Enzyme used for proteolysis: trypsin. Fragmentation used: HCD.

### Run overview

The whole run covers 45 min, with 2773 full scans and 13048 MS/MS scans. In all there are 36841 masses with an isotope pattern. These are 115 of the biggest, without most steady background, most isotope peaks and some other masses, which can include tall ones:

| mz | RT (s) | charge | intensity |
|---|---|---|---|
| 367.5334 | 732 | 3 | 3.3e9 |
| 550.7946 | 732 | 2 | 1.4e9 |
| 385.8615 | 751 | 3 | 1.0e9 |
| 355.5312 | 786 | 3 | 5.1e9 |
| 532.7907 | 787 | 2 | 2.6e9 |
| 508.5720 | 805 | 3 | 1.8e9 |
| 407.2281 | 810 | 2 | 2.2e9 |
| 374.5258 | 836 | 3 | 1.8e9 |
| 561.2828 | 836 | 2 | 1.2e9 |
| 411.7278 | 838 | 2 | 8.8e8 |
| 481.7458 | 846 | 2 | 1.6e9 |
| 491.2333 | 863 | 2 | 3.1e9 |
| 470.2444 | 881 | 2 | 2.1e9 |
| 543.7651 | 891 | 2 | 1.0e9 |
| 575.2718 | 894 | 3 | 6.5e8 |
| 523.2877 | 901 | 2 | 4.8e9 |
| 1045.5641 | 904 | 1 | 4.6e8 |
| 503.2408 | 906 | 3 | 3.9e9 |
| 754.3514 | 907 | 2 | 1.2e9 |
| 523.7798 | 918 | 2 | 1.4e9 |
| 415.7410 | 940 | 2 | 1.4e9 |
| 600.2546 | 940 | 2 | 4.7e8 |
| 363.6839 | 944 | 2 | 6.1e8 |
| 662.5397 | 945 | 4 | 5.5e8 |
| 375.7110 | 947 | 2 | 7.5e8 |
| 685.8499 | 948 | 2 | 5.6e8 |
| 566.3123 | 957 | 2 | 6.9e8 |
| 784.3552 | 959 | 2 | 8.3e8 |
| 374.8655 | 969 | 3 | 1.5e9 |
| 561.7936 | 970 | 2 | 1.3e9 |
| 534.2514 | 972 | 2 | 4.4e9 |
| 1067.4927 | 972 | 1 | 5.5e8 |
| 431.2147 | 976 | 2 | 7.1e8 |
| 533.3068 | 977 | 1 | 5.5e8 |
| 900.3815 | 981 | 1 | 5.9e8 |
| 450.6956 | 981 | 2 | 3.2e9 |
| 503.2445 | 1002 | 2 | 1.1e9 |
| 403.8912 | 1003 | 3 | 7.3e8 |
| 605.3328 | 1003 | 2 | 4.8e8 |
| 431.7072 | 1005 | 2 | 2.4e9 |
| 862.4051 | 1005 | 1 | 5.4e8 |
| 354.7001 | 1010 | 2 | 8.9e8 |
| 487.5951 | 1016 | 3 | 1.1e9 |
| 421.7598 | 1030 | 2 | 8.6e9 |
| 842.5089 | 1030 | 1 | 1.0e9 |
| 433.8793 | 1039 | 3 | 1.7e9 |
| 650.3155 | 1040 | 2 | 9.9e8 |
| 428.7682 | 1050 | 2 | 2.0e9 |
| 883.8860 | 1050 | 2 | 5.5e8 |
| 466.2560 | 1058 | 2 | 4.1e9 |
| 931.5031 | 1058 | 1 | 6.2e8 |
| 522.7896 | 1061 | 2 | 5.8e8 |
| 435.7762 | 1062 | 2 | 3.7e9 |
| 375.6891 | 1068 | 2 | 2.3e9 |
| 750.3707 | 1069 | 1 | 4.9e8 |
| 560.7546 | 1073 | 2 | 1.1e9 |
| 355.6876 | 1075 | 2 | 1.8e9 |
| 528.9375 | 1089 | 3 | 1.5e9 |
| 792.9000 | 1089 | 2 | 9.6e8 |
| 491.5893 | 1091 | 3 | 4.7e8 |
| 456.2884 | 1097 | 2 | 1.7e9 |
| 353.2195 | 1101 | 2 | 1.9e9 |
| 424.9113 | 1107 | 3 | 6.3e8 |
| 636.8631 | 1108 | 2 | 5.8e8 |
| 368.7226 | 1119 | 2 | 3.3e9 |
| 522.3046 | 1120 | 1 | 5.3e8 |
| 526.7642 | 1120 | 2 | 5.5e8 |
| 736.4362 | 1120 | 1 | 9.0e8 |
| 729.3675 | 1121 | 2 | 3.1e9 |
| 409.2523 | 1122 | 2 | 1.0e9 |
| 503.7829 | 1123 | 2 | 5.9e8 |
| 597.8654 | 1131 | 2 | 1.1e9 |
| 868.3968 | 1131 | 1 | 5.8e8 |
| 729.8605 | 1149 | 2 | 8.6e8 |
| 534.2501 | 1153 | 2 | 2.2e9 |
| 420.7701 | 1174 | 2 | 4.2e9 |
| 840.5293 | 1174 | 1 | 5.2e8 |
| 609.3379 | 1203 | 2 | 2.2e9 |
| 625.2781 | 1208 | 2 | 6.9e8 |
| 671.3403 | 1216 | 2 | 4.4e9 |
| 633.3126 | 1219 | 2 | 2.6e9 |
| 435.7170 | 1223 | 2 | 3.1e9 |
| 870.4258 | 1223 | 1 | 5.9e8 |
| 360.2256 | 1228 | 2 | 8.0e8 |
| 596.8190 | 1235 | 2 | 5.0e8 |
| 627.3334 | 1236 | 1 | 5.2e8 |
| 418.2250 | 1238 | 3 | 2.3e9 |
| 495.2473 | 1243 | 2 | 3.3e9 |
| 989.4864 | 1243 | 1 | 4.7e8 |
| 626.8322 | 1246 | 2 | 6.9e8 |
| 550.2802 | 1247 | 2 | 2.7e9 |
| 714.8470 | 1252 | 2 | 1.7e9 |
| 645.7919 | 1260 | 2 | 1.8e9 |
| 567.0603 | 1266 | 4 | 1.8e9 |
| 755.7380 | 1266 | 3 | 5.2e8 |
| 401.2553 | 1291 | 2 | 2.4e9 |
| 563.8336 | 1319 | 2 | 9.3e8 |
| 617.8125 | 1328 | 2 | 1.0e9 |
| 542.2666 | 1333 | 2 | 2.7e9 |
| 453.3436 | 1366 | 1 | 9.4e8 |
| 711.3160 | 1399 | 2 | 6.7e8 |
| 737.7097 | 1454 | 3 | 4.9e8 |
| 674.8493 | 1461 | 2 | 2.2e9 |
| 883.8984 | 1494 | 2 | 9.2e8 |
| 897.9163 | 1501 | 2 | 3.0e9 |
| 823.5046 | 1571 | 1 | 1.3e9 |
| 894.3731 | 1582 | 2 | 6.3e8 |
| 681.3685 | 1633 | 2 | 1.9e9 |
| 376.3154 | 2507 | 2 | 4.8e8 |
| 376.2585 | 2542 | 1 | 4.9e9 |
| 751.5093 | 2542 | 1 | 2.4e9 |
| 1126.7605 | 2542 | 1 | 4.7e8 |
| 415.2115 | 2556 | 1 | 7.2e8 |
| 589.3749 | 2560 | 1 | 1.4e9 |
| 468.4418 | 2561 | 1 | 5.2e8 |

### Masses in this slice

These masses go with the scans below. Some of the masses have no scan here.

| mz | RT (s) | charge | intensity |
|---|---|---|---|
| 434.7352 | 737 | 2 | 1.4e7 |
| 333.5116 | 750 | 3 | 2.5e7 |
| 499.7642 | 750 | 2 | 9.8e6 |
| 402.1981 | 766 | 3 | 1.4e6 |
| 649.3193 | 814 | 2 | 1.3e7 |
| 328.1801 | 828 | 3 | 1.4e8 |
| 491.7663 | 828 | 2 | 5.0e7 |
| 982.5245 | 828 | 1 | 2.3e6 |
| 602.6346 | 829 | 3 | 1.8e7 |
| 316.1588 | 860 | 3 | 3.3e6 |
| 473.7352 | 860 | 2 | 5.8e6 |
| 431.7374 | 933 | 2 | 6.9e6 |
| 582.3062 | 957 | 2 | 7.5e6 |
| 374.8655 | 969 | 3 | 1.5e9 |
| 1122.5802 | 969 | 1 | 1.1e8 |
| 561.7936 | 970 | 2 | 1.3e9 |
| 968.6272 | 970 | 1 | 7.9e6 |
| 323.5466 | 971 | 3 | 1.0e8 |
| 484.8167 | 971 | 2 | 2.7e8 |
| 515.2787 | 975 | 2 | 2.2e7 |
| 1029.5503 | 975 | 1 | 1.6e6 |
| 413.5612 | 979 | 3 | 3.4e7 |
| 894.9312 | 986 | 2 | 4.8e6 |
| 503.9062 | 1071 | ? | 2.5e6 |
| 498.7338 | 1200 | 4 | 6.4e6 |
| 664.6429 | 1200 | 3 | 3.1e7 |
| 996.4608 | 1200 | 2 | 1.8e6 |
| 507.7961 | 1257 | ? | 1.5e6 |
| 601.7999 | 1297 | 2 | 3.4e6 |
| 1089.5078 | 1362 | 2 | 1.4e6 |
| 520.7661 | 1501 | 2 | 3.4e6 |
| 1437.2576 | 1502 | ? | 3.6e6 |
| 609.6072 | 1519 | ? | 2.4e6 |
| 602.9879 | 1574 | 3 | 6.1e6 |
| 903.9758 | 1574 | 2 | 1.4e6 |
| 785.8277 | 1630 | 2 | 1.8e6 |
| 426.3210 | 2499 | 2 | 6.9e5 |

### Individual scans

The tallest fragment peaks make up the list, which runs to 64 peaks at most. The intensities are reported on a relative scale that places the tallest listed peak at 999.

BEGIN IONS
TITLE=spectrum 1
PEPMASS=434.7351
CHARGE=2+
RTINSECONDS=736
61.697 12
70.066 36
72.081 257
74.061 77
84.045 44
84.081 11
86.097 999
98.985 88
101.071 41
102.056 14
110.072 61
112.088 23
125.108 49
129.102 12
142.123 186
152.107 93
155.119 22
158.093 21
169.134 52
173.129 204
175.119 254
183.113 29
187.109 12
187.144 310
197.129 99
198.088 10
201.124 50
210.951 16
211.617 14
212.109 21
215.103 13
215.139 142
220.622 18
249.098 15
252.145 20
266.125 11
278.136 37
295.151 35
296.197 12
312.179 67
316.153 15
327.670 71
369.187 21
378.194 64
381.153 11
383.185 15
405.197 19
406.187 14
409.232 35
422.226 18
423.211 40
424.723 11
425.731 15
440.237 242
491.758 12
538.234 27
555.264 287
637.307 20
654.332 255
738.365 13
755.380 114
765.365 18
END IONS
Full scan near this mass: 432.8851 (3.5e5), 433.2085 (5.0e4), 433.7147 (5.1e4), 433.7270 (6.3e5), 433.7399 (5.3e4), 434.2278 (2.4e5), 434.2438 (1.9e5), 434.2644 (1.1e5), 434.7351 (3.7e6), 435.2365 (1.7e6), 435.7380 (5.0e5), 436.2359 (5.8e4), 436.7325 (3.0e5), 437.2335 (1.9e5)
Assignments: 175.119 = y1+ +R, 312.179 = y2+ +H, 440.237 = y3+ +Q, 555.264 = y4+ +D, 278.136 = y4++, 654.332 = y5+ +V, 327.670 = y5++, 755.380 = y6+ +T, 378.194 = y6++, 215.139 = b2+ +LT, 158.093 = y1-NH3+, 295.151 = y2-NH3+, 422.226 = y3-H2O+, 423.211 = y3-NH3+, 538.234 = y4-NH3+, 637.307 = y5-NH3+, 369.187 = y6-H2O++, 197.129 = b2-H2O+, 296.197 = b3-H2O+, 187.144 = a2+, 425.731 = parent-H2O++, 173.129 = TV-CO internal, 183.113 = TV-H2O internal, 187.109 = VD-CO internal, 201.124 = TV internal, 215.103 = VD internal, 266.125 = QH internal, 316.153 = TVD internal, 381.153 = DQH internal, 72.081 = imm(V), 74.061 = imm(T), 84.045 = imm(Q-NH3), 86.097 = imm(L/I), 101.071 = imm(Q), 110.072 = imm(H), 112.088 = imm(R-NH3)
Best candidate: LTVDQHR
Confidence: 0.99

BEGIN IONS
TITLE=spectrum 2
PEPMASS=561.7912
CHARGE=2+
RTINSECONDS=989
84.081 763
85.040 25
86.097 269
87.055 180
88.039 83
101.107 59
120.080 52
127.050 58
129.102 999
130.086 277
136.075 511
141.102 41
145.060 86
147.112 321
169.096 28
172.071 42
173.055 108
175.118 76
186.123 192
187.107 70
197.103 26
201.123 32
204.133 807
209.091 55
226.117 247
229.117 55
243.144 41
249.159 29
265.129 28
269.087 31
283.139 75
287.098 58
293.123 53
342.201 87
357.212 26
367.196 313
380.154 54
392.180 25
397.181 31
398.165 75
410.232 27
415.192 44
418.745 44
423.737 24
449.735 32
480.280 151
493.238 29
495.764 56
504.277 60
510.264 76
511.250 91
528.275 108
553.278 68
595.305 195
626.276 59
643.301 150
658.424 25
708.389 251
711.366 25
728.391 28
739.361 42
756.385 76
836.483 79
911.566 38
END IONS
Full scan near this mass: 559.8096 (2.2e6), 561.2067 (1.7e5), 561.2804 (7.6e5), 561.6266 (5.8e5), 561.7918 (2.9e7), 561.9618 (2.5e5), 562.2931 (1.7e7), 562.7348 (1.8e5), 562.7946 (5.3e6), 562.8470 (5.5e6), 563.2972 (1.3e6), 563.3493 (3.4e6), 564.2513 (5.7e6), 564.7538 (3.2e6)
Assignments: 147.112 = y1+ +K, 204.133 = y2+ +G, 367.196 = y3+ +Y, 480.280 = y4+ +L, 595.305 = y5+ +D, 708.389 = y6+ +L, 836.483 = y7+ +K, 418.745 = y7++, 504.277 = y9++ +GN, 173.055 = b2+ +DG, 287.098 = b3+ +N, 415.192 = b4+ +K, 528.275 = b5+ +L, 643.301 = b6+ +D, 756.385 = b7+ +L, 129.102 = y1-H2O+, 130.086 = y1-NH3+, 186.123 = y2-H2O+, 187.107 = y2-NH3+, 410.232 = y7-NH3++, 495.764 = y9-NH3++, 269.087 = b3-H2O+, 397.181 = b4-H2O+, 398.165 = b4-NH3+, 510.264 = b5-H2O+, 511.250 = b5-NH3+, 626.276 = b6-NH3+, 739.361 = b7-NH3+, 88.039 = a1+, 145.060 = a2+, 728.391 = a7+, 553.278 = parent-NH3++, 172.071 = GN internal, 201.123 = LD-CO internal, 229.117 = LD internal, 243.144 = NK internal, 342.201 = LDL internal, 357.212 = KLD internal, 392.180 = DLY internal, 84.081 = imm(K-NH3), 86.097 = imm(L/I), 87.055 = imm(N), 101.107 = imm(K), 136.075 = imm(Y)
Best candidate: DGNKLDLYGK
Confidence: 0.99

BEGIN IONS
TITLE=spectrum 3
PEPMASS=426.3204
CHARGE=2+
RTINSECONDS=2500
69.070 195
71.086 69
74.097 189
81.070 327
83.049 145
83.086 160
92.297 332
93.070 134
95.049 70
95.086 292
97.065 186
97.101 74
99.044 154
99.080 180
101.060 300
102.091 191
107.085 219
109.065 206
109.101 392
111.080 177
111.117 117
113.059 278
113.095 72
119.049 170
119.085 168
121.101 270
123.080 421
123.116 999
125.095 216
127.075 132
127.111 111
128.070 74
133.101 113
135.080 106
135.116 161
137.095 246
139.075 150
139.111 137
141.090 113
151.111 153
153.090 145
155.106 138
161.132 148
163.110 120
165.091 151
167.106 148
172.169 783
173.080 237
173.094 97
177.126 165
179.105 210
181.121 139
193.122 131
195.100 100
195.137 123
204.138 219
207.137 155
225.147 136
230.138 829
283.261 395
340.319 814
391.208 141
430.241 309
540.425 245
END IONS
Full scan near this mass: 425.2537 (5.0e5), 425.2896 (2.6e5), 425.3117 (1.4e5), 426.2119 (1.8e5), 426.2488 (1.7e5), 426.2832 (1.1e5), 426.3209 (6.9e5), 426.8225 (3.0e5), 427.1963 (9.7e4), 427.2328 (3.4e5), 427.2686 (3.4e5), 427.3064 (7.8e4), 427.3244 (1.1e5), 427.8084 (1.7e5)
Assignments: no assignments
Best candidate: none found

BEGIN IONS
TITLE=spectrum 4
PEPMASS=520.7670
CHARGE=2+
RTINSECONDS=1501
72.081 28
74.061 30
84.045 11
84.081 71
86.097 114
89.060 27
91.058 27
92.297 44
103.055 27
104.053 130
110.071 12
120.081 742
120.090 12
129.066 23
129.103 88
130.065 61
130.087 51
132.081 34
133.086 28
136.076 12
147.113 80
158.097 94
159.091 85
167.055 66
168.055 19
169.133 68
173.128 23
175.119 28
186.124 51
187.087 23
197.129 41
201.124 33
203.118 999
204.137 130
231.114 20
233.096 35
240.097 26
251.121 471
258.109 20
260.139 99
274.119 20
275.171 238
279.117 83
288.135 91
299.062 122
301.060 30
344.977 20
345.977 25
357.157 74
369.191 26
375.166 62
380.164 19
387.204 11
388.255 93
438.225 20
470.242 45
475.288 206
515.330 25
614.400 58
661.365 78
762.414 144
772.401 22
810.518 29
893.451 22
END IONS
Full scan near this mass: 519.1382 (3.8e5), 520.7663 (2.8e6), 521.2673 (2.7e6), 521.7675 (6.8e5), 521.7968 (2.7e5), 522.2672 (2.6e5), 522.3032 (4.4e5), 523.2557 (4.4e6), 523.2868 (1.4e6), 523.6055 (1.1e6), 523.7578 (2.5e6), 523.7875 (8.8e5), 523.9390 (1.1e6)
Assignments: 147.113 = y1+ +K, 204.137 = y2+ +G, 275.171 = y3+ +A, 388.255 = y4+ +L, 475.288 = y5+ +S, 661.365 = y6+ +W, 762.414 = y7+ +T, 893.451 = y8+ +M, 279.117 = b2+ +FM, 380.164 = b3+ +T, 129.103 = y1-H2O+, 130.087 = y1-NH3+, 186.124 = y2-H2O+, 438.225 = y8-H2O++, 251.121 = a2+, 129.066 = AG internal, 173.128 = SL-CO internal, 201.124 = SL internal, 233.096 = MT internal, 260.139 = TW-CO internal, 274.119 = WS internal, 288.135 = TW internal, 357.157 = TWS-H2O internal, 369.191 = WSL-H2O internal, 375.166 = TWS internal, 387.204 = WSL internal, 74.061 = imm(T), 84.081 = imm(K-NH3), 86.097 = imm(L/I), 104.053 = imm(M), 120.081 = imm(F), 159.091 = imm(W)
Best candidate: FMTWSLAGK
Confidence: 0.99

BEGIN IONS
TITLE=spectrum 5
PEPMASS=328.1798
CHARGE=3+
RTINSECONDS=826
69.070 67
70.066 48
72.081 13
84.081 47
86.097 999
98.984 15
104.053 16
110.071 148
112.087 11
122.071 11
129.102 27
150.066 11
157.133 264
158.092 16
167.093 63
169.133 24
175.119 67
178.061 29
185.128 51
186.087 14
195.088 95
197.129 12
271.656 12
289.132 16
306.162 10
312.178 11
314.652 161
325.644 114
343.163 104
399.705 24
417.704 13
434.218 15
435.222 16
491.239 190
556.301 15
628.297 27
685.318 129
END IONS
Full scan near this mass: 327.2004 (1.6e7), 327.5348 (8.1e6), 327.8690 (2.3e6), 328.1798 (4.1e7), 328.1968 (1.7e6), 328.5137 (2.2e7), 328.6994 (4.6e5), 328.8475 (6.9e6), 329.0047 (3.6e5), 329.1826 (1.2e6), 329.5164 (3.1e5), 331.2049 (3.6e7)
Assignments: 175.119 = y1+ +R, 306.162 = y2+ +M, 434.218 = y3+ +Q, 491.239 = y4+ +G, 628.297 = y5+ +H, 314.652 = y5++, 685.318 = y6+ +G, 343.163 = y6++, 399.705 = y7++ +I, 435.222 = y8++ +A, 185.128 = b2+ +IA, 158.092 = y1-NH3+, 289.132 = y2-NH3+, 157.133 = a2+, 167.093 = GH-CO internal, 186.087 = GQ internal, 195.088 = GH internal, 86.097 = imm(L/I), 104.053 = imm(M), 110.071 = imm(H), 112.087 = imm(R-NH3)
Best candidate: IAIGHGQMR
Confidence: 0.99

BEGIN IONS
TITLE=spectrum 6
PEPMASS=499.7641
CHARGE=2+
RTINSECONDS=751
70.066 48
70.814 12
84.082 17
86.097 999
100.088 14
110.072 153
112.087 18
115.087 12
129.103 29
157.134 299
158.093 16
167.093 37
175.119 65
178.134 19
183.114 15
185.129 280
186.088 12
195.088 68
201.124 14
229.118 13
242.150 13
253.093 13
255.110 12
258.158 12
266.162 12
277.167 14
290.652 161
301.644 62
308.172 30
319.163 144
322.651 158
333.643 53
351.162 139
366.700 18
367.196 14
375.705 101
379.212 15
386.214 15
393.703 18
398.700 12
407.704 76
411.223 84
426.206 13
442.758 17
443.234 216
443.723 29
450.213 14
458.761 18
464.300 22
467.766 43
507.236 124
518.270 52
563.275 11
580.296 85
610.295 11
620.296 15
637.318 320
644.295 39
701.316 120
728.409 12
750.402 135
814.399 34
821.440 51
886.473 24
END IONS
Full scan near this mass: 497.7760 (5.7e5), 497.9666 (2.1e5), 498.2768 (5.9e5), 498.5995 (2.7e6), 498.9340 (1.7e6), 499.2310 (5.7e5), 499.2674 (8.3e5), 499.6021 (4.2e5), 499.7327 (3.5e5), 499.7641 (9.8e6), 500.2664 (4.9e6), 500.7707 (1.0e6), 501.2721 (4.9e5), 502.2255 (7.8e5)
Compared with scan 5, the neutral mass is about 16.00 Da heavier. Shared peaks include scan 5's b2+ and y1+. Moved by the same mass, divided by the ion's charge: that scan's y3+ to 450.213, y4+ to 507.236, y5+ to 644.295, y5++ to 322.651, y6+ to 701.316.
Assignments: 175.119 = y1+ +R, 450.213 = y3+ +QM[Oxidation], 507.236 = y4+ +G, 644.295 = y5+ +H, 322.651 = y5++, 701.316 = y6+ +G, 351.162 = y6++, 814.399 = y7+ +I, 407.704 = y7++, 185.129 = b2+ +IA, 158.093 = y1-NH3+, 258.158 = y2-CH4SO+, 386.214 = y3-CH4SO+, 443.234 = y4-CH4SO+, 580.296 = y5-CH4SO+, 290.652 = y5-CH4SO++, 637.318 = y6-CH4SO+, 319.163 = y6-CH4SO++, 750.402 = y7-CH4SO+, 375.705 = y7-CH4SO++, 821.440 = y8-CH4SO+, 157.134 = a2+, 467.766 = parent-CH4SO++, 167.093 = GH-CO internal, 186.088 = GQ internal, 195.088 = GH internal, 242.150 = AIG internal, 308.172 = IGH internal, 379.212 = AIGH internal, 86.097 = imm(L/I), 110.072 = imm(H), 112.087 = imm(R-NH3)
Best candidate: IAIGHGQM[Oxidation]R
Confidence: 0.99

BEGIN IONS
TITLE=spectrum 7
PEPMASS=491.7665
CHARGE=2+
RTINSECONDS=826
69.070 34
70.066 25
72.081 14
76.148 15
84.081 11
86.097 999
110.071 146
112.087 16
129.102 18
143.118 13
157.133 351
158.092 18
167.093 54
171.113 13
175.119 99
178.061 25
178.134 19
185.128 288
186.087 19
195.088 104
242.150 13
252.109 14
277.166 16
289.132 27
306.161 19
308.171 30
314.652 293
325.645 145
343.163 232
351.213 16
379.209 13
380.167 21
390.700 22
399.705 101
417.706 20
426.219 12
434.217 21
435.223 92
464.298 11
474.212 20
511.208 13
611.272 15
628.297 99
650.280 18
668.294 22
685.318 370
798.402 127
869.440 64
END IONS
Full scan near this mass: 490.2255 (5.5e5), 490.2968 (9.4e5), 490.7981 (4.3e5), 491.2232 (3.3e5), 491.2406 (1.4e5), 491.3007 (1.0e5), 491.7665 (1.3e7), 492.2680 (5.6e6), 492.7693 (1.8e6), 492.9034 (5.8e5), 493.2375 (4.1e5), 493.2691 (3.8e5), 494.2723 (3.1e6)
The same neutral mass as scan 5, in a different charge state and at about the same time. Recurring here: that scan's y2+, y3+, y5+, y5++, y6+, y6++, y7++ and y8++.
Assignments: 175.119 = y1+ +R, 306.161 = y2+ +M, 434.217 = y3+ +Q, 628.297 = y5+ +HG, 314.652 = y5++, 685.318 = y6+ +G, 343.163 = y6++, 798.402 = y7+ +I, 399.705 = y7++, 869.440 = y8+ +A, 435.223 = y8++, 185.128 = b2+ +IA, 158.092 = y1-NH3+, 289.132 = y2-NH3+, 474.212 = y4-NH3+, 611.272 = y5-NH3+, 668.294 = y6-NH3+, 157.133 = a2+, 143.118 = IG-CO internal, 167.093 = GH-CO internal, 171.113 = IG internal, 186.087 = GQ internal, 195.088 = GH internal, 242.150 = AIG internal, 252.109 = GHG internal, 308.171 = IGH internal, 379.209 = AIGH internal, 380.167 = GHGQ internal, 86.097 = imm(L/I), 110.071 = imm(H), 112.087 = imm(R-NH3)
Best candidate: IAIGHGQMR
Confidence: 0.99

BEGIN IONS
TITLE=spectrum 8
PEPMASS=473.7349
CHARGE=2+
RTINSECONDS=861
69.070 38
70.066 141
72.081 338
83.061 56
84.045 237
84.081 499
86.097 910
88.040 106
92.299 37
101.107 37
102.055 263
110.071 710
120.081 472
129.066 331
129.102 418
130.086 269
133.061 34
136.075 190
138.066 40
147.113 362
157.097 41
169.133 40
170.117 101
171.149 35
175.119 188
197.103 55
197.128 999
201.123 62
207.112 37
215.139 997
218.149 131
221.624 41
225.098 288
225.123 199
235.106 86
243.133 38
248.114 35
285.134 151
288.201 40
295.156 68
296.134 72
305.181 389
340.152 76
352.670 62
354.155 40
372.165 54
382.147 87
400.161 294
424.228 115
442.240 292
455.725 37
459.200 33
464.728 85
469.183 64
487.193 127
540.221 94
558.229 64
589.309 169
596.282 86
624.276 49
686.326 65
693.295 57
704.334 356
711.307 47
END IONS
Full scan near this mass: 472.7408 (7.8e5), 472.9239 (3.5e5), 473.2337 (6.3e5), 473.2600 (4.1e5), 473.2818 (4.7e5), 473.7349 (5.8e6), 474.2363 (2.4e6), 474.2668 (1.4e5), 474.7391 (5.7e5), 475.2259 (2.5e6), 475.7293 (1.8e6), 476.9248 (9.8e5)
Assignments: 147.113 = y1+ +K, 218.149 = y2+ +A, 305.181 = y3+ +S, 442.240 = y4+ +H, 221.624 = y4++, 589.309 = y5+ +F, 295.156 = y5++, 704.334 = y6+ +D, 352.670 = y6++, 243.133 = b2+ +EI, 129.102 = y1-H2O+, 130.086 = y1-NH3+, 201.123 = y2-NH3+, 424.228 = y4-H2O+, 686.326 = y6-H2O+, 225.123 = b2-H2O+, 340.152 = b3-H2O+, 624.276 = b5-H2O+, 711.307 = b6-H2O+, 102.055 = a1+, 215.139 = a2+, 464.728 = parent-H2O++, 197.103 = HS-CO internal, 225.098 = HS internal, 285.134 = FH internal, 296.134 = HSA internal, 354.155 = FHS-H2O internal, 372.165 = FHS internal, 400.161 = DFH internal, 487.193 = DFHS internal, 84.045 = imm(E-H2O), 84.081 = imm(K-NH3), 86.097 = imm(L/I), 88.040 = imm(D), 101.107 = imm(K), 110.071 = imm(H), 120.081 = imm(F)
Best candidate: EIDFHSAK
Confidence: 0.99

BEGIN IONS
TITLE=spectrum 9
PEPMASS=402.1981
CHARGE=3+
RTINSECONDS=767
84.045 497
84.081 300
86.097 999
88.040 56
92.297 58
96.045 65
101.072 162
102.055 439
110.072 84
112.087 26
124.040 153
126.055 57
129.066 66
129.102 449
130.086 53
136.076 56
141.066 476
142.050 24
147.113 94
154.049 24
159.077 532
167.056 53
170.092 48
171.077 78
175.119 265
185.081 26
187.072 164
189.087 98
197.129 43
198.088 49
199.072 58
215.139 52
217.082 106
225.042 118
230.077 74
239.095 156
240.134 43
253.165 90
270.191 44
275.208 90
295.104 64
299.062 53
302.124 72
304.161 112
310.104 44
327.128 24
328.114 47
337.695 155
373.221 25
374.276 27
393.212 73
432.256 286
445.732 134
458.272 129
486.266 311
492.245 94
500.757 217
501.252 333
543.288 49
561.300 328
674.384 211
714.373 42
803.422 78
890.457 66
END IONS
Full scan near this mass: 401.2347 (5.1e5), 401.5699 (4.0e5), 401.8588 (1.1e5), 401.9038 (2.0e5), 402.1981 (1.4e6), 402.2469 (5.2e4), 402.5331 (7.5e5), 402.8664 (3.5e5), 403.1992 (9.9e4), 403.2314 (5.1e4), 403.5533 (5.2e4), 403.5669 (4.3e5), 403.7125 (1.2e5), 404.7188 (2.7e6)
Assignments: 175.119 = y1+ +R, 304.161 = y2+ +E, 432.256 = y3+ +K, 561.300 = y4+ +E, 674.384 = y5+ +L, 337.695 = y5++, 803.422 = y6+ +E, 890.457 = y7+ +S, 445.732 = y7++, 187.072 = b2+ +GE, 543.288 = y4-H2O+, 393.212 = y6-H2O++, 500.757 = y8-H2O++, 501.252 = y8-NH3++, 159.077 = a2+, 189.087 = SE-CO internal, 199.072 = SE-H2O internal, 217.082 = SE internal, 84.045 = imm(E-H2O), 84.081 = imm(K-NH3), 86.097 = imm(L/I), 101.072 = imm(Q), 102.055 = imm(E), 112.087 = imm(R-NH3)
Best candidate: GEQSELEKER
Confidence: 0.99

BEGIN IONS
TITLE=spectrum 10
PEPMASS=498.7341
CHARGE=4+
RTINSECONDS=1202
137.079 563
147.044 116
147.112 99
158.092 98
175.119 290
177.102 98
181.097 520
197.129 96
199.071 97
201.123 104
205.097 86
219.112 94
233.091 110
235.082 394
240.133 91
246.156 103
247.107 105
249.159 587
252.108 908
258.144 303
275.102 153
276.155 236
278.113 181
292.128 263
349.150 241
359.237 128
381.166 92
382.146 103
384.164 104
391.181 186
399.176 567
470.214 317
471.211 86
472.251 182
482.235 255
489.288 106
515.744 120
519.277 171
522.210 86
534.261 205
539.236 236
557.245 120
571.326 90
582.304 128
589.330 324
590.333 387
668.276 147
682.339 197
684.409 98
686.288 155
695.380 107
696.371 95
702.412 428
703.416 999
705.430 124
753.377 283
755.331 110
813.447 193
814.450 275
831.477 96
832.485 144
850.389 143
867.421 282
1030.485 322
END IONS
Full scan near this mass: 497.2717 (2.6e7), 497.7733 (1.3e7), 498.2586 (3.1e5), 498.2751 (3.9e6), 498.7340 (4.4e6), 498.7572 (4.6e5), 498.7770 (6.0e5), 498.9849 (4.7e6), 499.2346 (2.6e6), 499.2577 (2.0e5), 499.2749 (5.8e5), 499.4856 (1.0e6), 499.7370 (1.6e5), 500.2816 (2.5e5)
Assignments: 147.112 = y1+ +K, 276.155 = y2+ +E, 391.181 = y3+ +D, 519.277 = y4+ +K, 682.339 = y5+ +Y, 753.377 = y6+ +A, 867.421 = y7+ +N, 1030.485 = y8+ +Y, 515.744 = y8++, 252.108 = b2+ +NH, 399.176 = b3+ +F, 470.214 = b4+ +A, 557.245 = b5+ +S, 686.288 = b6+ +E, 258.144 = y2-H2O+, 850.389 = y7-NH3+, 235.082 = b2-NH3+, 381.166 = b3-H2O+, 382.146 = b3-NH3+, 539.236 = b5-H2O+, 668.276 = b6-H2O+, 349.150 = YNA internal
Best candidate: NHFASEYIYNAYKDEK
Confidence: 0.99

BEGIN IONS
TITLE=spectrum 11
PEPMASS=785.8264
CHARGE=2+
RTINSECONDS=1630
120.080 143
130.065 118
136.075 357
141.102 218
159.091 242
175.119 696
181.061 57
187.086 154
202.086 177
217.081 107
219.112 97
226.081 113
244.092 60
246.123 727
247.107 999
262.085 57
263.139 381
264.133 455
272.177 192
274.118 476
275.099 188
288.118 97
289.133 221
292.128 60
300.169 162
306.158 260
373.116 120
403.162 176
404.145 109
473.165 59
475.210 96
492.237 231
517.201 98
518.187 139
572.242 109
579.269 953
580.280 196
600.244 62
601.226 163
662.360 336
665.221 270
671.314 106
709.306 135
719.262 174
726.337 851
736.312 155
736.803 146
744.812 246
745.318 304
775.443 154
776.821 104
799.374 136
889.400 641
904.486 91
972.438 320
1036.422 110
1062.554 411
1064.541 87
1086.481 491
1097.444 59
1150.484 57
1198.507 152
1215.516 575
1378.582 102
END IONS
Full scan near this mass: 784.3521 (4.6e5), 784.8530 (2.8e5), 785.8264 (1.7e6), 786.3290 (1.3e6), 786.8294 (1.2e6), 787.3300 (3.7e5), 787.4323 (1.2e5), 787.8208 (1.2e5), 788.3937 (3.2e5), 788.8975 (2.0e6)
Assignments: 175.119 = y1+ +R, 306.158 = y2+ +M, 492.237 = y3+ +W, 579.269 = y4+ +S, 726.337 = y5+ +F, 889.400 = y6+ +Y, 1150.484 = y8+ +NM[Oxidation], 292.128 = b2+ +QY, 289.133 = y2-NH3+, 475.210 = y3-NH3+, 709.306 = y5-NH3+, 972.438 = y7-CH4SO+, 1086.481 = y8-CH4SO+, 1215.516 = y9-CH4SO+, 1378.582 = y10-CH4SO+, 274.118 = b2-H2O+, 275.099 = b2-NH3+, 403.162 = b3-H2O+, 404.145 = b3-NH3+, 517.201 = b4-H2O+, 518.187 = b4-NH3+, 665.221 = b5-NH3+, 264.133 = a2+, 776.821 = parent-H2O++, 226.081 = EN-H2O internal, 244.092 = EN internal, 262.085 = NM[Oxidation] internal, 120.080 = imm(F), 136.075 = imm(Y), 159.091 = imm(W)
Best candidate: QYENM[Oxidation]YFSWMR
Confidence: 0.99

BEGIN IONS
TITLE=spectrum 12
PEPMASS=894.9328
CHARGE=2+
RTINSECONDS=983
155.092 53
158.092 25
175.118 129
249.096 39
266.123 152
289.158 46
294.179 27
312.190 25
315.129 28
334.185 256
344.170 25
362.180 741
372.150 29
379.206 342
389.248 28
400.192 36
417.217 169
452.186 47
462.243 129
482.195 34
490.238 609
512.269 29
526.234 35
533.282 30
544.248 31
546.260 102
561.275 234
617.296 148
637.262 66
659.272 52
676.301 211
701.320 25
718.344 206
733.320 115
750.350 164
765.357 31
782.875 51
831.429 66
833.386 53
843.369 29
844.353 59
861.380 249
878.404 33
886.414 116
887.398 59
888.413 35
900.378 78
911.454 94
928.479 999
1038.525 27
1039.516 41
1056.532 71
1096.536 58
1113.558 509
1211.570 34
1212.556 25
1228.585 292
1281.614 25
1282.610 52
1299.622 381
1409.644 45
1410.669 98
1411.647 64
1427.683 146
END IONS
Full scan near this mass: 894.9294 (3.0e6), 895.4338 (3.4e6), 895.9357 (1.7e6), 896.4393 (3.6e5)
Assignments: 175.118 = y1+ +R, 289.158 = y2+ +N, 417.217 = y3+ +Q, 546.260 = y4+ +E, 617.296 = y5+ +A, 718.344 = y6+ +T, 831.429 = y7+ +L, 928.479 = y8+ +P, 1056.532 = y9+ +Q, 1113.558 = y10+ +G, 1228.585 = y11+ +D, 1299.622 = y12+ +A, 1427.683 = y13+ +Q, 782.875 = y14++ +H, 362.180 = b3+ +[Gln->pyro-Glu]-QIH, 490.238 = b4+ +Q, 561.275 = b5+ +A, 676.301 = b6+ +D, 733.320 = b7+ +G, 861.380 = b8+ +Q, 158.092 = y1-NH3+, 400.192 = y3-NH3+, 701.320 = y6-NH3+, 911.454 = y8-NH3+, 1038.525 = y9-H2O+, 1039.516 = y9-NH3+, 1096.536 = y10-NH3+, 1281.614 = y12-H2O+, 344.170 = b3-H2O+, 544.248 = b5-NH3+, 659.272 = b6-NH3+, 843.369 = b8-H2O+, 844.353 = b8-NH3+, 334.185 = a3+, 462.243 = a4+, 533.282 = a5+, 833.386 = a8+, 886.414 = parent-NH3++, 266.123 = HQ internal, 294.179 = PLT-H2O internal, 312.190 = PLT internal, 315.129 = QAD internal, 372.150 = EQN internal, 379.206 = IHQ internal, 452.186 = HQAD internal, 512.269 = PLTAE internal
Best candidate: [Gln->pyro-Glu]-QIHQADGQPLTAEQNR
Confidence: 0.99

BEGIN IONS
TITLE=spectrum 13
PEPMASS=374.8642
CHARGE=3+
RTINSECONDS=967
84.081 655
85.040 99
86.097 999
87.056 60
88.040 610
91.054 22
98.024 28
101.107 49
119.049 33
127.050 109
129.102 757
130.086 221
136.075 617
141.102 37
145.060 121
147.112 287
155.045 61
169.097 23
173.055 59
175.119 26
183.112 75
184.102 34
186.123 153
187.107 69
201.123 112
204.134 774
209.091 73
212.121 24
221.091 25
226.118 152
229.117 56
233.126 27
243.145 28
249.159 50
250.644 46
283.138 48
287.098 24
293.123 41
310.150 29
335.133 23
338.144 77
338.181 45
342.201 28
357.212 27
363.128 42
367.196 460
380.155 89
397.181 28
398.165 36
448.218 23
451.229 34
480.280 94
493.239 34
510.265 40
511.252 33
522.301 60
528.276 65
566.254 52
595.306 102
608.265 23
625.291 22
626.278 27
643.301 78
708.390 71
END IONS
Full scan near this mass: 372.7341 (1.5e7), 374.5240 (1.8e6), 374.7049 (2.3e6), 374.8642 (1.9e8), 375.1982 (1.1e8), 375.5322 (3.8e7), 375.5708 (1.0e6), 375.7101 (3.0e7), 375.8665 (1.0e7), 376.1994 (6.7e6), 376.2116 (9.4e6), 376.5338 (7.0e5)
The same neutral mass as scan 2, in a different charge state and at about the same time. The peaks in common include scan 2's b5+, b6+, y1+, y2+, y3+, y4+, y5+ and y6+.
Assignments: 147.112 = y1+ +K, 204.134 = y2+ +G, 367.196 = y3+ +Y, 184.102 = y3++, 480.280 = y4+ +L, 595.306 = y5+ +D, 708.390 = y6+ +L, 173.055 = b2+ +DG, 287.098 = b3+ +N, 528.276 = b5+ +KL, 643.301 = b6+ +D, 129.102 = y1-H2O+, 130.086 = y1-NH3+, 186.123 = y2-H2O+, 187.107 = y2-NH3+, 155.045 = b2-H2O+, 397.181 = b4-H2O+, 398.165 = b4-NH3+, 510.265 = b5-H2O+, 511.252 = b5-NH3+, 625.291 = b6-H2O+, 626.278 = b6-NH3+, 88.040 = a1+, 145.060 = a2+, 201.123 = LD-CO internal, 221.091 = YG internal, 229.117 = LD internal, 243.145 = NK internal, 342.201 = LDL internal, 357.212 = KLD internal, 84.081 = imm(K-NH3), 86.097 = imm(L/I), 87.056 = imm(N), 101.107 = imm(K), 136.075 = imm(Y)
Best candidate: DGNKLDLYGK
Confidence: 0.99

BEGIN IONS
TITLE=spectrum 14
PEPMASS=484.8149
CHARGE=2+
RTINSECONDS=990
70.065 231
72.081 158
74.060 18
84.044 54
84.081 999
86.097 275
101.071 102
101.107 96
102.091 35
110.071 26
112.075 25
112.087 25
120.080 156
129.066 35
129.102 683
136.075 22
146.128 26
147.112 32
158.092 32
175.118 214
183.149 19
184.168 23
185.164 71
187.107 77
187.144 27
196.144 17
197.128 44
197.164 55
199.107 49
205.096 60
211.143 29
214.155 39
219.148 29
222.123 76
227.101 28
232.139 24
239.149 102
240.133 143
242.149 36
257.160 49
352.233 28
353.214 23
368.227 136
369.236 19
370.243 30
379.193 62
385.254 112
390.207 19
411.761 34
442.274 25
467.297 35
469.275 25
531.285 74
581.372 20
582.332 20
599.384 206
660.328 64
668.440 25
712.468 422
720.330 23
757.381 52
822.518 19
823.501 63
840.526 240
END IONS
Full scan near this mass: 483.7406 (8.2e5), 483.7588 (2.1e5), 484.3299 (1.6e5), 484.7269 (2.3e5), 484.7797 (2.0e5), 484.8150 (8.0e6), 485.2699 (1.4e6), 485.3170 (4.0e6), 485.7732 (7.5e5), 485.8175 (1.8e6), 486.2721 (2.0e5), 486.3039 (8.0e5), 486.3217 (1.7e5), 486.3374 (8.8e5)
Assignments: 175.118 = y1+ +R, 385.254 = y3+ +PL, 599.384 = y5+ +LT, 712.468 = y6+ +L, 840.526 = y7+ +Q, 257.160 = b2+ +KQ, 370.243 = b3+ +L, 158.092 = y1-NH3+, 368.227 = y3-NH3+, 469.275 = y4-NH3+, 581.372 = y5-H2O+, 822.518 = y7-H2O+, 823.501 = y7-NH3+, 411.761 = y7-H2O++, 239.149 = b2-H2O+, 240.133 = b2-NH3+, 352.233 = b3-H2O+, 353.214 = b3-NH3+, 101.107 = a1+, 183.149 = PL-CO internal, 199.107 = TP internal, 211.143 = PL internal, 214.155 = QL-CO internal, 242.149 = QL internal, 70.065 = imm(P), 74.060 = imm(T), 84.044 = imm(Q-NH3), 84.081 = imm(K-NH3), 86.097 = imm(L/I), 101.071 = imm(Q), 112.087 = imm(R-NH3)
Best candidate: KQLLTPLR
Confidence: 0.90

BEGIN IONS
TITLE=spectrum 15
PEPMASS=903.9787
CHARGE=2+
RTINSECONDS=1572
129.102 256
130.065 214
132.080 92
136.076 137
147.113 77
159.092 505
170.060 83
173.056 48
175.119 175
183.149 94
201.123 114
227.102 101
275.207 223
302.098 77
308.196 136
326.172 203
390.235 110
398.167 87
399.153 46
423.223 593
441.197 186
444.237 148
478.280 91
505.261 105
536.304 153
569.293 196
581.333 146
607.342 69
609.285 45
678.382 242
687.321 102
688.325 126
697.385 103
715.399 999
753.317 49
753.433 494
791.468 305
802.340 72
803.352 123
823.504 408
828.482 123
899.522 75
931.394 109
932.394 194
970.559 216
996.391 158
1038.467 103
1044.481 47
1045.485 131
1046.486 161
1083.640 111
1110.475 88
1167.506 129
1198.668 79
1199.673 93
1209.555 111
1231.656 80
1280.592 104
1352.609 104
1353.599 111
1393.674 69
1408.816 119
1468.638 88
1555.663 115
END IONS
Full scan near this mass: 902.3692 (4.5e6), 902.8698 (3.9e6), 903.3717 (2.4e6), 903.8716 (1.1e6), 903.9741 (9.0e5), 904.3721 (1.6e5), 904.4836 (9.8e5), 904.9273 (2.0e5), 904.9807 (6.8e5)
Assignments: 147.113 = y1+ +K, 275.207 = y2+ +K, 390.235 = y3+ +D, 505.261 = y4+ +D, 715.399 = y6+ +PL, 828.482 = y7+ +I, 899.522 = y8+ +A, 970.559 = y9+ +A, 1083.640 = y10+ +I, 1198.668 = y11+ +D, 1408.816 = y13+ +PL, 753.433 = y14++ +P, 173.056 = b2+ +N[Deamidated]G, 302.098 = b3+ +E, 399.153 = b4+ +P, 609.285 = b6+ +PL, 129.102 = y1-H2O+, 697.385 = y6-H2O+, 308.196 = PPL internal, 326.172 = PLD internal, 423.223 = PPLD internal, 441.197 = PLDD internal, 536.304 = PPLDI internal, 569.293 = PLDDK internal, 581.333 = PLDIAA internal, 607.342 = PPLDIA internal, 1199.673 = y11+ isotope
Best candidate: N[Deamidated]GEPPLDIAAIPLDDKK
Confidence: 0.98

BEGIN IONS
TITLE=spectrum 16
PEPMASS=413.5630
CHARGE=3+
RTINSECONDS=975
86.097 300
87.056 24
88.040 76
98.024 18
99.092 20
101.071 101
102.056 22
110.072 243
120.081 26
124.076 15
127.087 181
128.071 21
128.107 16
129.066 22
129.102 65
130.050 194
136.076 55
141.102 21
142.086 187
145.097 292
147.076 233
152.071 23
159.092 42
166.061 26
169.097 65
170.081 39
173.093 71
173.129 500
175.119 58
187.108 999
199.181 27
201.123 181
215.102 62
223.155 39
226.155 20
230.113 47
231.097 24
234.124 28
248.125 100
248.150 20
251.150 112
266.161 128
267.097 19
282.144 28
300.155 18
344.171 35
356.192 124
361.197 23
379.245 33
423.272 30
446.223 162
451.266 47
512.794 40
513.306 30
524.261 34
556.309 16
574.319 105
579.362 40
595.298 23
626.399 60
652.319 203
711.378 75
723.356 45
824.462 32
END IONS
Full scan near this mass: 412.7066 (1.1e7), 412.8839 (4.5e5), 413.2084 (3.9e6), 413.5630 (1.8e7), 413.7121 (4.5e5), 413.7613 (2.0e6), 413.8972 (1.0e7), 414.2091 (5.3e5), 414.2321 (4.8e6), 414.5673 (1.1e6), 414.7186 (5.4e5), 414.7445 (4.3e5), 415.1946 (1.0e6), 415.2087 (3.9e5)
Assignments: no assignments
Best candidate: not identified
Seems to contain ions of: TAGAYWR (2+, m/z 412.71): 173.093 = b2+, 175.119 = y1+, 230.113 = b3+, 361.197 = y2+, 524.261 = y3+, 595.298 = y4+, 652.319 = y5+, 723.356 = y6+

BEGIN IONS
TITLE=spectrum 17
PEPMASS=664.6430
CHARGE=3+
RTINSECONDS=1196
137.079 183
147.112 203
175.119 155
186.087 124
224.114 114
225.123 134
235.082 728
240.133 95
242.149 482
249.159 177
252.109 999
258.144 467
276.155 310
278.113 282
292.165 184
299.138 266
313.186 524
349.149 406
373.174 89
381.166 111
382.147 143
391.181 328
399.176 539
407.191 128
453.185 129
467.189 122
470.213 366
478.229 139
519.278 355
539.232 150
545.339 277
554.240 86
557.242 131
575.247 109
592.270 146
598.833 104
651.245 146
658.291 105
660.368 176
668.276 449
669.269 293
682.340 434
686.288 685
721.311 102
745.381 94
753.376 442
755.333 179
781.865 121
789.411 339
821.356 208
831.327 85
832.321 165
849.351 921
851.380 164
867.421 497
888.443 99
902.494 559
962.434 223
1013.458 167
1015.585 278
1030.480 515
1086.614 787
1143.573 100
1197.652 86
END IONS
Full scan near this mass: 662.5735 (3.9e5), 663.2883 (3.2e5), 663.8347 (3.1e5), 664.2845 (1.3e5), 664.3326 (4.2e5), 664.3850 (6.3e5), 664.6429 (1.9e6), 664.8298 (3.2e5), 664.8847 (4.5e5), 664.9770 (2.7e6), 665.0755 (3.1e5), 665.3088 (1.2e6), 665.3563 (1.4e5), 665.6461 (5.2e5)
Same neutral mass as scan 10, at another charge and at about the same time. Shared peaks include scan 10's y1+, y2+, y3+, y4+, y5+, y6+, y7+ and y8+.
Assignments: 147.112 = y1+ +K, 276.155 = y2+ +E, 391.181 = y3+ +D, 519.278 = y4+ +K, 682.340 = y5+ +Y, 753.376 = y6+ +A, 867.421 = y7+ +N, 1030.480 = y8+ +Y, 1143.573 = y9+ +I, 252.109 = b2+ +NH, 399.176 = b3+ +F, 470.213 = b4+ +A, 557.242 = b5+ +S, 686.288 = b6+ +E, 849.351 = b7+ +Y, 962.434 = b8+ +I, 258.144 = y2-H2O+, 373.174 = y3-H2O+, 1013.458 = y8-NH3+, 235.082 = b2-NH3+, 381.166 = b3-H2O+, 382.147 = b3-NH3+, 453.185 = b4-NH3+, 539.232 = b5-H2O+, 668.276 = b6-H2O+, 832.321 = b7-NH3+, 224.114 = a2+, 658.291 = a6+, 821.356 = a7+, 186.087 = NA internal, 278.113 = YN internal, 292.165 = YK internal, 349.149 = YNA internal, 407.191 = YKD internal, 478.229 = AYKD internal
Best candidate: NHFASEYIYNAYKDEK
Confidence: 0.99

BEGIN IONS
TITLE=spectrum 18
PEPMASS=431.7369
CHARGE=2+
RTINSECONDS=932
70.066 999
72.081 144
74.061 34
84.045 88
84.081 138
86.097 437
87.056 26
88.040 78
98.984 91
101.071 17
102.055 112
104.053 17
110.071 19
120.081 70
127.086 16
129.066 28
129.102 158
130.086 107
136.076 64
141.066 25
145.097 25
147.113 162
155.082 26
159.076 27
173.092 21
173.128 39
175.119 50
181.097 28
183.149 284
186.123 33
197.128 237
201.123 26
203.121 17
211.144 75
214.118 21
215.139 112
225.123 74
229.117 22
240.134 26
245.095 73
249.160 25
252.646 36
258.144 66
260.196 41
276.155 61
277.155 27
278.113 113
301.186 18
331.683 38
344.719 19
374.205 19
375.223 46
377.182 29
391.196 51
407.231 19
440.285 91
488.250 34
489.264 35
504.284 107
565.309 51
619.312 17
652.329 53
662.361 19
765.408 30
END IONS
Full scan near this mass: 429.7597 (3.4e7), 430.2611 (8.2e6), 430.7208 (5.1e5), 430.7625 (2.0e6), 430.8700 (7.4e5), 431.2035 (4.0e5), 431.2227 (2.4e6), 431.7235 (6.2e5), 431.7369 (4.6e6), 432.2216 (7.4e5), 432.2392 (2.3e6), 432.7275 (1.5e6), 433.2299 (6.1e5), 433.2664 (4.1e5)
Assignments: 147.113 = y1+ +K, 276.155 = y2+ +E, 375.223 = y3+ +V, 489.264 = y4+ +N, 652.329 = y5+ +Y, 765.408 = y6+ +L, 211.144 = b2+ +PL, 374.205 = b3+ +Y, 488.250 = b4+ +N, 129.102 = y1-H2O+, 130.086 = y1-NH3+, 258.144 = y2-H2O+, 183.149 = a2+, 186.123 = NV-CO internal, 201.123 = VE-CO internal, 214.118 = NV internal, 229.117 = VE internal, 249.160 = LY-CO internal, 277.155 = LY internal, 278.113 = YN internal, 377.182 = YNV internal, 391.196 = LYN internal, 70.066 = imm(P), 72.081 = imm(V), 84.045 = imm(E-H2O), 84.081 = imm(K-NH3), 86.097 = imm(L/I), 87.056 = imm(N), 102.055 = imm(E), 136.076 = imm(Y)
Best candidate: PLYNVEK
Confidence: 0.99

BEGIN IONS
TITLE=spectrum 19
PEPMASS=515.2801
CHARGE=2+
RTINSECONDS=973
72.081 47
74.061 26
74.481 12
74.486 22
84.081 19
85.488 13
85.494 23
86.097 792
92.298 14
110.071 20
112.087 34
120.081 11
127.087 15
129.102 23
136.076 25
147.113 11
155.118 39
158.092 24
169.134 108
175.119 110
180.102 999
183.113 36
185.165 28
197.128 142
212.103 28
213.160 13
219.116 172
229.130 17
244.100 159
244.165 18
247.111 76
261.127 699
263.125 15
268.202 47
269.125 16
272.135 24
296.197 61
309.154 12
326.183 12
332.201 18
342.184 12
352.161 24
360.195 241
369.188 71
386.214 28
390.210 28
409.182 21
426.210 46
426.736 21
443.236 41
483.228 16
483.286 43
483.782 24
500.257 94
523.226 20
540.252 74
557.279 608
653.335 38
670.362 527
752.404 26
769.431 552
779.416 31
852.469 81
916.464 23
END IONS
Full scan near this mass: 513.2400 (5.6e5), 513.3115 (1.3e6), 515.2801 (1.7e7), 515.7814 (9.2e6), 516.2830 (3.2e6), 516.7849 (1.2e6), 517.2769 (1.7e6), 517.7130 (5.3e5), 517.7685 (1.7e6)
Assignments: 175.119 = y1+ +R, 386.214 = y3+ +PN, 443.236 = y4+ +G, 500.257 = y5+ +G, 557.279 = y6+ +G, 670.362 = y7+ +L, 769.431 = y8+ +V, 916.464 = y9+ +M[Oxidation], 261.127 = b2+ +IM[Oxidation], 360.195 = b3+ +V, 158.092 = y1-NH3+, 272.135 = y2-NH3+, 369.188 = y3-NH3+, 426.210 = y4-NH3+, 483.228 = y5-NH3+, 540.252 = y6-NH3+, 653.335 = y7-NH3+, 752.404 = y8-NH3+, 852.469 = y9-CH4SO+, 197.128 = b2-CH4SO+, 296.197 = b3-CH4SO+, 342.184 = b3-H2O+, 332.201 = a3+, 185.165 = VL-CO internal, 212.103 = PN internal, 213.160 = VL internal, 219.116 = M[Oxidation]V-CO internal, 247.111 = M[Oxidation]V internal, 269.125 = GPN internal, 72.081 = imm(V), 86.097 = imm(L/I), 112.087 = imm(R-NH3)
Best candidate: IM[Oxidation]VLGGGPNR
Confidence: 0.99

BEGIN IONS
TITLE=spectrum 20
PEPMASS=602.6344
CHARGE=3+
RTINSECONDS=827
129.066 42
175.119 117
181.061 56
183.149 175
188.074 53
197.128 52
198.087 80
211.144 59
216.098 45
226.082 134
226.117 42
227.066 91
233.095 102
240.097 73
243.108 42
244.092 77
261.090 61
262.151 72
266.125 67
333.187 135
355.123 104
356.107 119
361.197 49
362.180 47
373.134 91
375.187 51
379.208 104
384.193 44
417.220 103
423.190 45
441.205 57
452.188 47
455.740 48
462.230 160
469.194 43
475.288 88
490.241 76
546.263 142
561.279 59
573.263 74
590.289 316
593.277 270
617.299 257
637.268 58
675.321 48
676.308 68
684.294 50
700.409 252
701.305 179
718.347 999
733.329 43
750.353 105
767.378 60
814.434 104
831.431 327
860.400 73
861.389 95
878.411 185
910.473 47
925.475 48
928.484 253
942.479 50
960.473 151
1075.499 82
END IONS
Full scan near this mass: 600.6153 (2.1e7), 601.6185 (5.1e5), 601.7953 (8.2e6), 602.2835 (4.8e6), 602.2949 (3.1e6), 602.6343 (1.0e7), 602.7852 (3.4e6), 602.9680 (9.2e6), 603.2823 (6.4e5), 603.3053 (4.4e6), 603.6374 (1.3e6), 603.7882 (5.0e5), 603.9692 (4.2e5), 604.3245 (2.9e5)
Against scan 12, this peptide measures about 17.03 Da heavier. The peaks in common include scan 12's y1+, y3+, y4+, y5+, y6+, y7+ and y8+. Shifted by that mass: that scan's b3+ to 379.208, b7+ to 750.353, b8+ to 878.411.
Assignments: 175.119 = y1+ +R, 417.220 = y3+ +QN, 546.263 = y4+ +E, 617.299 = y5+ +A, 718.347 = y6+ +T, 831.431 = y7+ +L, 928.484 = y8+ +P, 379.208 = b3+ +QIH, 750.353 = b7+, 878.411 = b8+ +Q, 910.473 = y8-H2O+, 455.740 = y8-H2O++, 361.197 = b3-H2O+, 362.180 = b3-NH3+, 490.241 = b4-NH3+, 561.279 = b5-NH3+, 675.321 = b6-H2O+, 676.308 = b6-NH3+, 733.329 = b7-NH3+, 860.400 = b8-H2O+, 861.389 = b8-NH3+, 183.149 = PL-CO internal, 211.144 = PL internal, 226.117 = QP internal, 243.108 = QN internal, 244.092 = ADG internal, 266.125 = HQ internal, 452.188 = HQAD internal
Best candidate: QIHQADGQPLTAEQNR
Confidence: 0.99

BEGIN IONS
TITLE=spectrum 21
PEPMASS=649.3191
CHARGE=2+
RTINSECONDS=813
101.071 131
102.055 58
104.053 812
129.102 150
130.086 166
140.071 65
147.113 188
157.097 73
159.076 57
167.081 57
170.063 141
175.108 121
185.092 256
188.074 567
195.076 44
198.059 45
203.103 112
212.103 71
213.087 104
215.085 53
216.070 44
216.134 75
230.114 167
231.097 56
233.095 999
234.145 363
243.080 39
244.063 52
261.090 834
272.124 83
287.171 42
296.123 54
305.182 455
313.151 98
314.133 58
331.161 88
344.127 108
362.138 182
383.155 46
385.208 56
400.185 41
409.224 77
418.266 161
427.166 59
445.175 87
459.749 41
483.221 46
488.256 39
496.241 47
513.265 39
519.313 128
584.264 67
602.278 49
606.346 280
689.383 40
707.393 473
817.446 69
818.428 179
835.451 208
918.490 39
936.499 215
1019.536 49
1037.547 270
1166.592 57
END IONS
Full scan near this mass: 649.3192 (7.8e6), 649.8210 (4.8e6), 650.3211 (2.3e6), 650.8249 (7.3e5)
Assignments: 147.113 = y1+ +K, 234.145 = y2+ +S, 305.182 = y3+ +A, 418.266 = y4+ +I, 519.313 = y5+ +T, 606.346 = y6+ +S, 707.393 = y7+ +T, 835.451 = y8+ +Q, 936.499 = y9+ +T, 1037.547 = y10+ +T, 1166.592 = y11+ +E, 261.090 = b2+ +ME, 362.138 = b3+ +T, 129.102 = y1-H2O+, 130.086 = y1-NH3+, 216.134 = y2-H2O+, 287.171 = y3-H2O+, 689.383 = y7-H2O+, 817.446 = y8-H2O+, 818.428 = y8-NH3+, 409.224 = y8-H2O++, 918.490 = y9-H2O+, 459.749 = y9-H2O++, 1019.536 = y10-H2O+, 243.080 = b2-H2O+, 344.127 = b3-H2O+, 445.175 = b4-H2O+, 233.095 = a2+, 159.076 = AS internal, 175.108 = TT-CO internal, 185.092 = TT-H2O internal, 203.103 = TT internal, 212.103 = TQ-H2O internal, 213.087 = ET-H2O internal, 230.114 = TQ internal, 231.097 = ET internal, 313.151 = TTQ-H2O internal, 331.161 = TTQ internal, 101.071 = imm(Q), 102.055 = imm(E), 104.053 = imm(M)
Best candidate: METTQTSTIASK
Confidence: 0.99

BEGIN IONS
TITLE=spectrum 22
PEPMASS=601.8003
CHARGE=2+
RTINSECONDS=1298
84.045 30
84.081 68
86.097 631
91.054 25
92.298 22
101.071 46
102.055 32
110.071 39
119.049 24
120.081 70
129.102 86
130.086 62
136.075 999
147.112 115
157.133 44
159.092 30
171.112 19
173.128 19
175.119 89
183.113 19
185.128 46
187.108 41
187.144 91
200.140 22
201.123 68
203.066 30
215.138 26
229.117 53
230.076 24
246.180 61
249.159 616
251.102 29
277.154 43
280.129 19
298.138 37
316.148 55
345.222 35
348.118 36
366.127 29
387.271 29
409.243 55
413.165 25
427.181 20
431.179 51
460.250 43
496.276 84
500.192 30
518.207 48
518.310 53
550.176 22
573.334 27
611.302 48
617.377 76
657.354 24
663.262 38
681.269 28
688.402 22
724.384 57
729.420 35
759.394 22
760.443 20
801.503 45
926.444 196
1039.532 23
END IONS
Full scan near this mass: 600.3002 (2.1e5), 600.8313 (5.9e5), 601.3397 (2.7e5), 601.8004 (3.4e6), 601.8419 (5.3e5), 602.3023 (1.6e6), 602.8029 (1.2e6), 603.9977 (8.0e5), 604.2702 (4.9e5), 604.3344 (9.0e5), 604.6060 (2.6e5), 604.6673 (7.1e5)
Assignments: 147.112 = y1+ +K, 246.180 = y2+ +V, 409.243 = y3+ +Y, 496.276 = y4+ +S, 611.302 = y5+ +D, 724.384 = y6+ +I, 926.444 = y8+ +SD, 1039.532 = y9+ +I, 277.154 = b2+ +YI, 129.102 = y1-H2O+, 130.086 = y1-NH3+, 249.159 = a2+, 173.128 = IS-CO internal, 183.113 = IS-H2O internal, 201.123 = IS internal, 203.066 = SD internal, 229.117 = DI internal, 251.102 = SY internal, 298.138 = ISD-H2O internal, 316.148 = ISD internal, 348.118 = DSY-H2O internal, 366.127 = DSY internal, 431.179 = SDID internal, 84.081 = imm(K-NH3), 86.097 = imm(L/I), 136.075 = imm(Y)
Best candidate: YISDIDSYVK
Confidence: 0.99

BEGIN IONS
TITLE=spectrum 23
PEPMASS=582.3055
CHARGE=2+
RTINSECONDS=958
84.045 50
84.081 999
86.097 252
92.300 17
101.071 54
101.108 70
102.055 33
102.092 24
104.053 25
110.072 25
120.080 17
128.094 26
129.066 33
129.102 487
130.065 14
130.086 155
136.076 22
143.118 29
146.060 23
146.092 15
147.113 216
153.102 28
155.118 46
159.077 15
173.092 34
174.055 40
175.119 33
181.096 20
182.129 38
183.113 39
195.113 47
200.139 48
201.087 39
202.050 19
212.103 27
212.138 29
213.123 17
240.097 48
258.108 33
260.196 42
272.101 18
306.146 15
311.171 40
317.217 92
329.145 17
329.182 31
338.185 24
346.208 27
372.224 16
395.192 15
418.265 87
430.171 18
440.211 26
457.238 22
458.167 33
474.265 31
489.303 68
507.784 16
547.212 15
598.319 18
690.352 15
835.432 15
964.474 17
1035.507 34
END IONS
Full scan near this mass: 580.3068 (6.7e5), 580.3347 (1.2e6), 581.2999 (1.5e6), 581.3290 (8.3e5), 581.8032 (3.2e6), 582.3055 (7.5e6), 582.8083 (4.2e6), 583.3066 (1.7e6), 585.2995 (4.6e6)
Assignments: 147.113 = y1+ +K, 260.196 = y2+ +L, 317.217 = y3+ +G, 418.265 = y4+ +T, 489.303 = y5+ +A, 835.432 = y7+ +QW[Dioxidation], 964.474 = y8+ +E, 1035.507 = y9+ +A, 200.139 = b2+ +KA, 329.182 = b3+ +E, 457.238 = b4+ +Q, 129.102 = y1-H2O+, 130.086 = y1-NH3+, 690.352 = y6-NH3+, 182.129 = b2-H2O+, 183.113 = b2-NH3+, 311.171 = b3-H2O+, 440.211 = b4-NH3+, 101.108 = a1+, 329.145 = AEQ internal, 547.212 = AEQW[Dioxidation] internal, 84.045 = imm(E-H2O), 84.081 = imm(K-NH3), 86.097 = imm(L/I), 101.071 = imm(Q), 102.055 = imm(E)
Best candidate: KAEQW[Dioxidation]ATGLK
Confidence: 0.90

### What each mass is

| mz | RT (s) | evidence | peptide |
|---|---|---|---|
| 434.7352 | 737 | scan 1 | LTVDQHR |
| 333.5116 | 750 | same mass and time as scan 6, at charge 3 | IAIGHGQM[Oxidation]R |
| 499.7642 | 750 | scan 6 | IAIGHGQM[Oxidation]R |
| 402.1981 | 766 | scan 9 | GEQSELEKER |
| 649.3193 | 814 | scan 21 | METTQTSTIASK |
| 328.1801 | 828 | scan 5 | IAIGHGQMR |
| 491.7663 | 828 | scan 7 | IAIGHGQMR |
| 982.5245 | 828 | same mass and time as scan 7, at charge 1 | IAIGHGQMR |
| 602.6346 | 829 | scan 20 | QIHQADGQPLTAEQNR |
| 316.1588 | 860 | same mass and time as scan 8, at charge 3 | EIDFHSAK |
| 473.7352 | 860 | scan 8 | EIDFHSAK |
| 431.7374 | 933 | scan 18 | PLYNVEK |
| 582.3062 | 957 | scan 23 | KAEQW[Dioxidation]ATGLK |
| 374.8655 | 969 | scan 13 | DGNKLDLYGK |
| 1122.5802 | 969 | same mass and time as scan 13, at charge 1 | DGNKLDLYGK |
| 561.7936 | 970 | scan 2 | DGNKLDLYGK |
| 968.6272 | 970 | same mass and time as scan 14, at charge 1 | KQLLTPLR |
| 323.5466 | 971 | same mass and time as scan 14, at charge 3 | KQLLTPLR |
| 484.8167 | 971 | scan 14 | KQLLTPLR |
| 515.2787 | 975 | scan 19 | IM[Oxidation]VLGGGPNR |
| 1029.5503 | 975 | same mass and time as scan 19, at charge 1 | IM[Oxidation]VLGGGPNR |
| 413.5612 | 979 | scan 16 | not assigned |
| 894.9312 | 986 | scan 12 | [Gln->pyro-Glu]-QIHQADGQPLTAEQNR |
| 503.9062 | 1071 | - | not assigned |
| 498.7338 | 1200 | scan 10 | NHFASEYIYNAYKDEK |
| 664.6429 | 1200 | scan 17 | NHFASEYIYNAYKDEK |
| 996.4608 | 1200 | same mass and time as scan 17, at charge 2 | NHFASEYIYNAYKDEK |
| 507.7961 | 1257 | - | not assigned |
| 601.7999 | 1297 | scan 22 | YISDIDSYVK |
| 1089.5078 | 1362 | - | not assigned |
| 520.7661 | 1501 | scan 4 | FMTWSLAGK |
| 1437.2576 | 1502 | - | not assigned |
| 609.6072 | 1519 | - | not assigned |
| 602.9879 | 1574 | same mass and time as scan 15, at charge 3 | N[Deamidated]GEPPLDIAAIPLDDKK |
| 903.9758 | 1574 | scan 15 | N[Deamidated]GEPPLDIAAIPLDDKK |
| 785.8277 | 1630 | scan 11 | QYENM[Oxidation]YFSWMR |
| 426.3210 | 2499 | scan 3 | not assigned |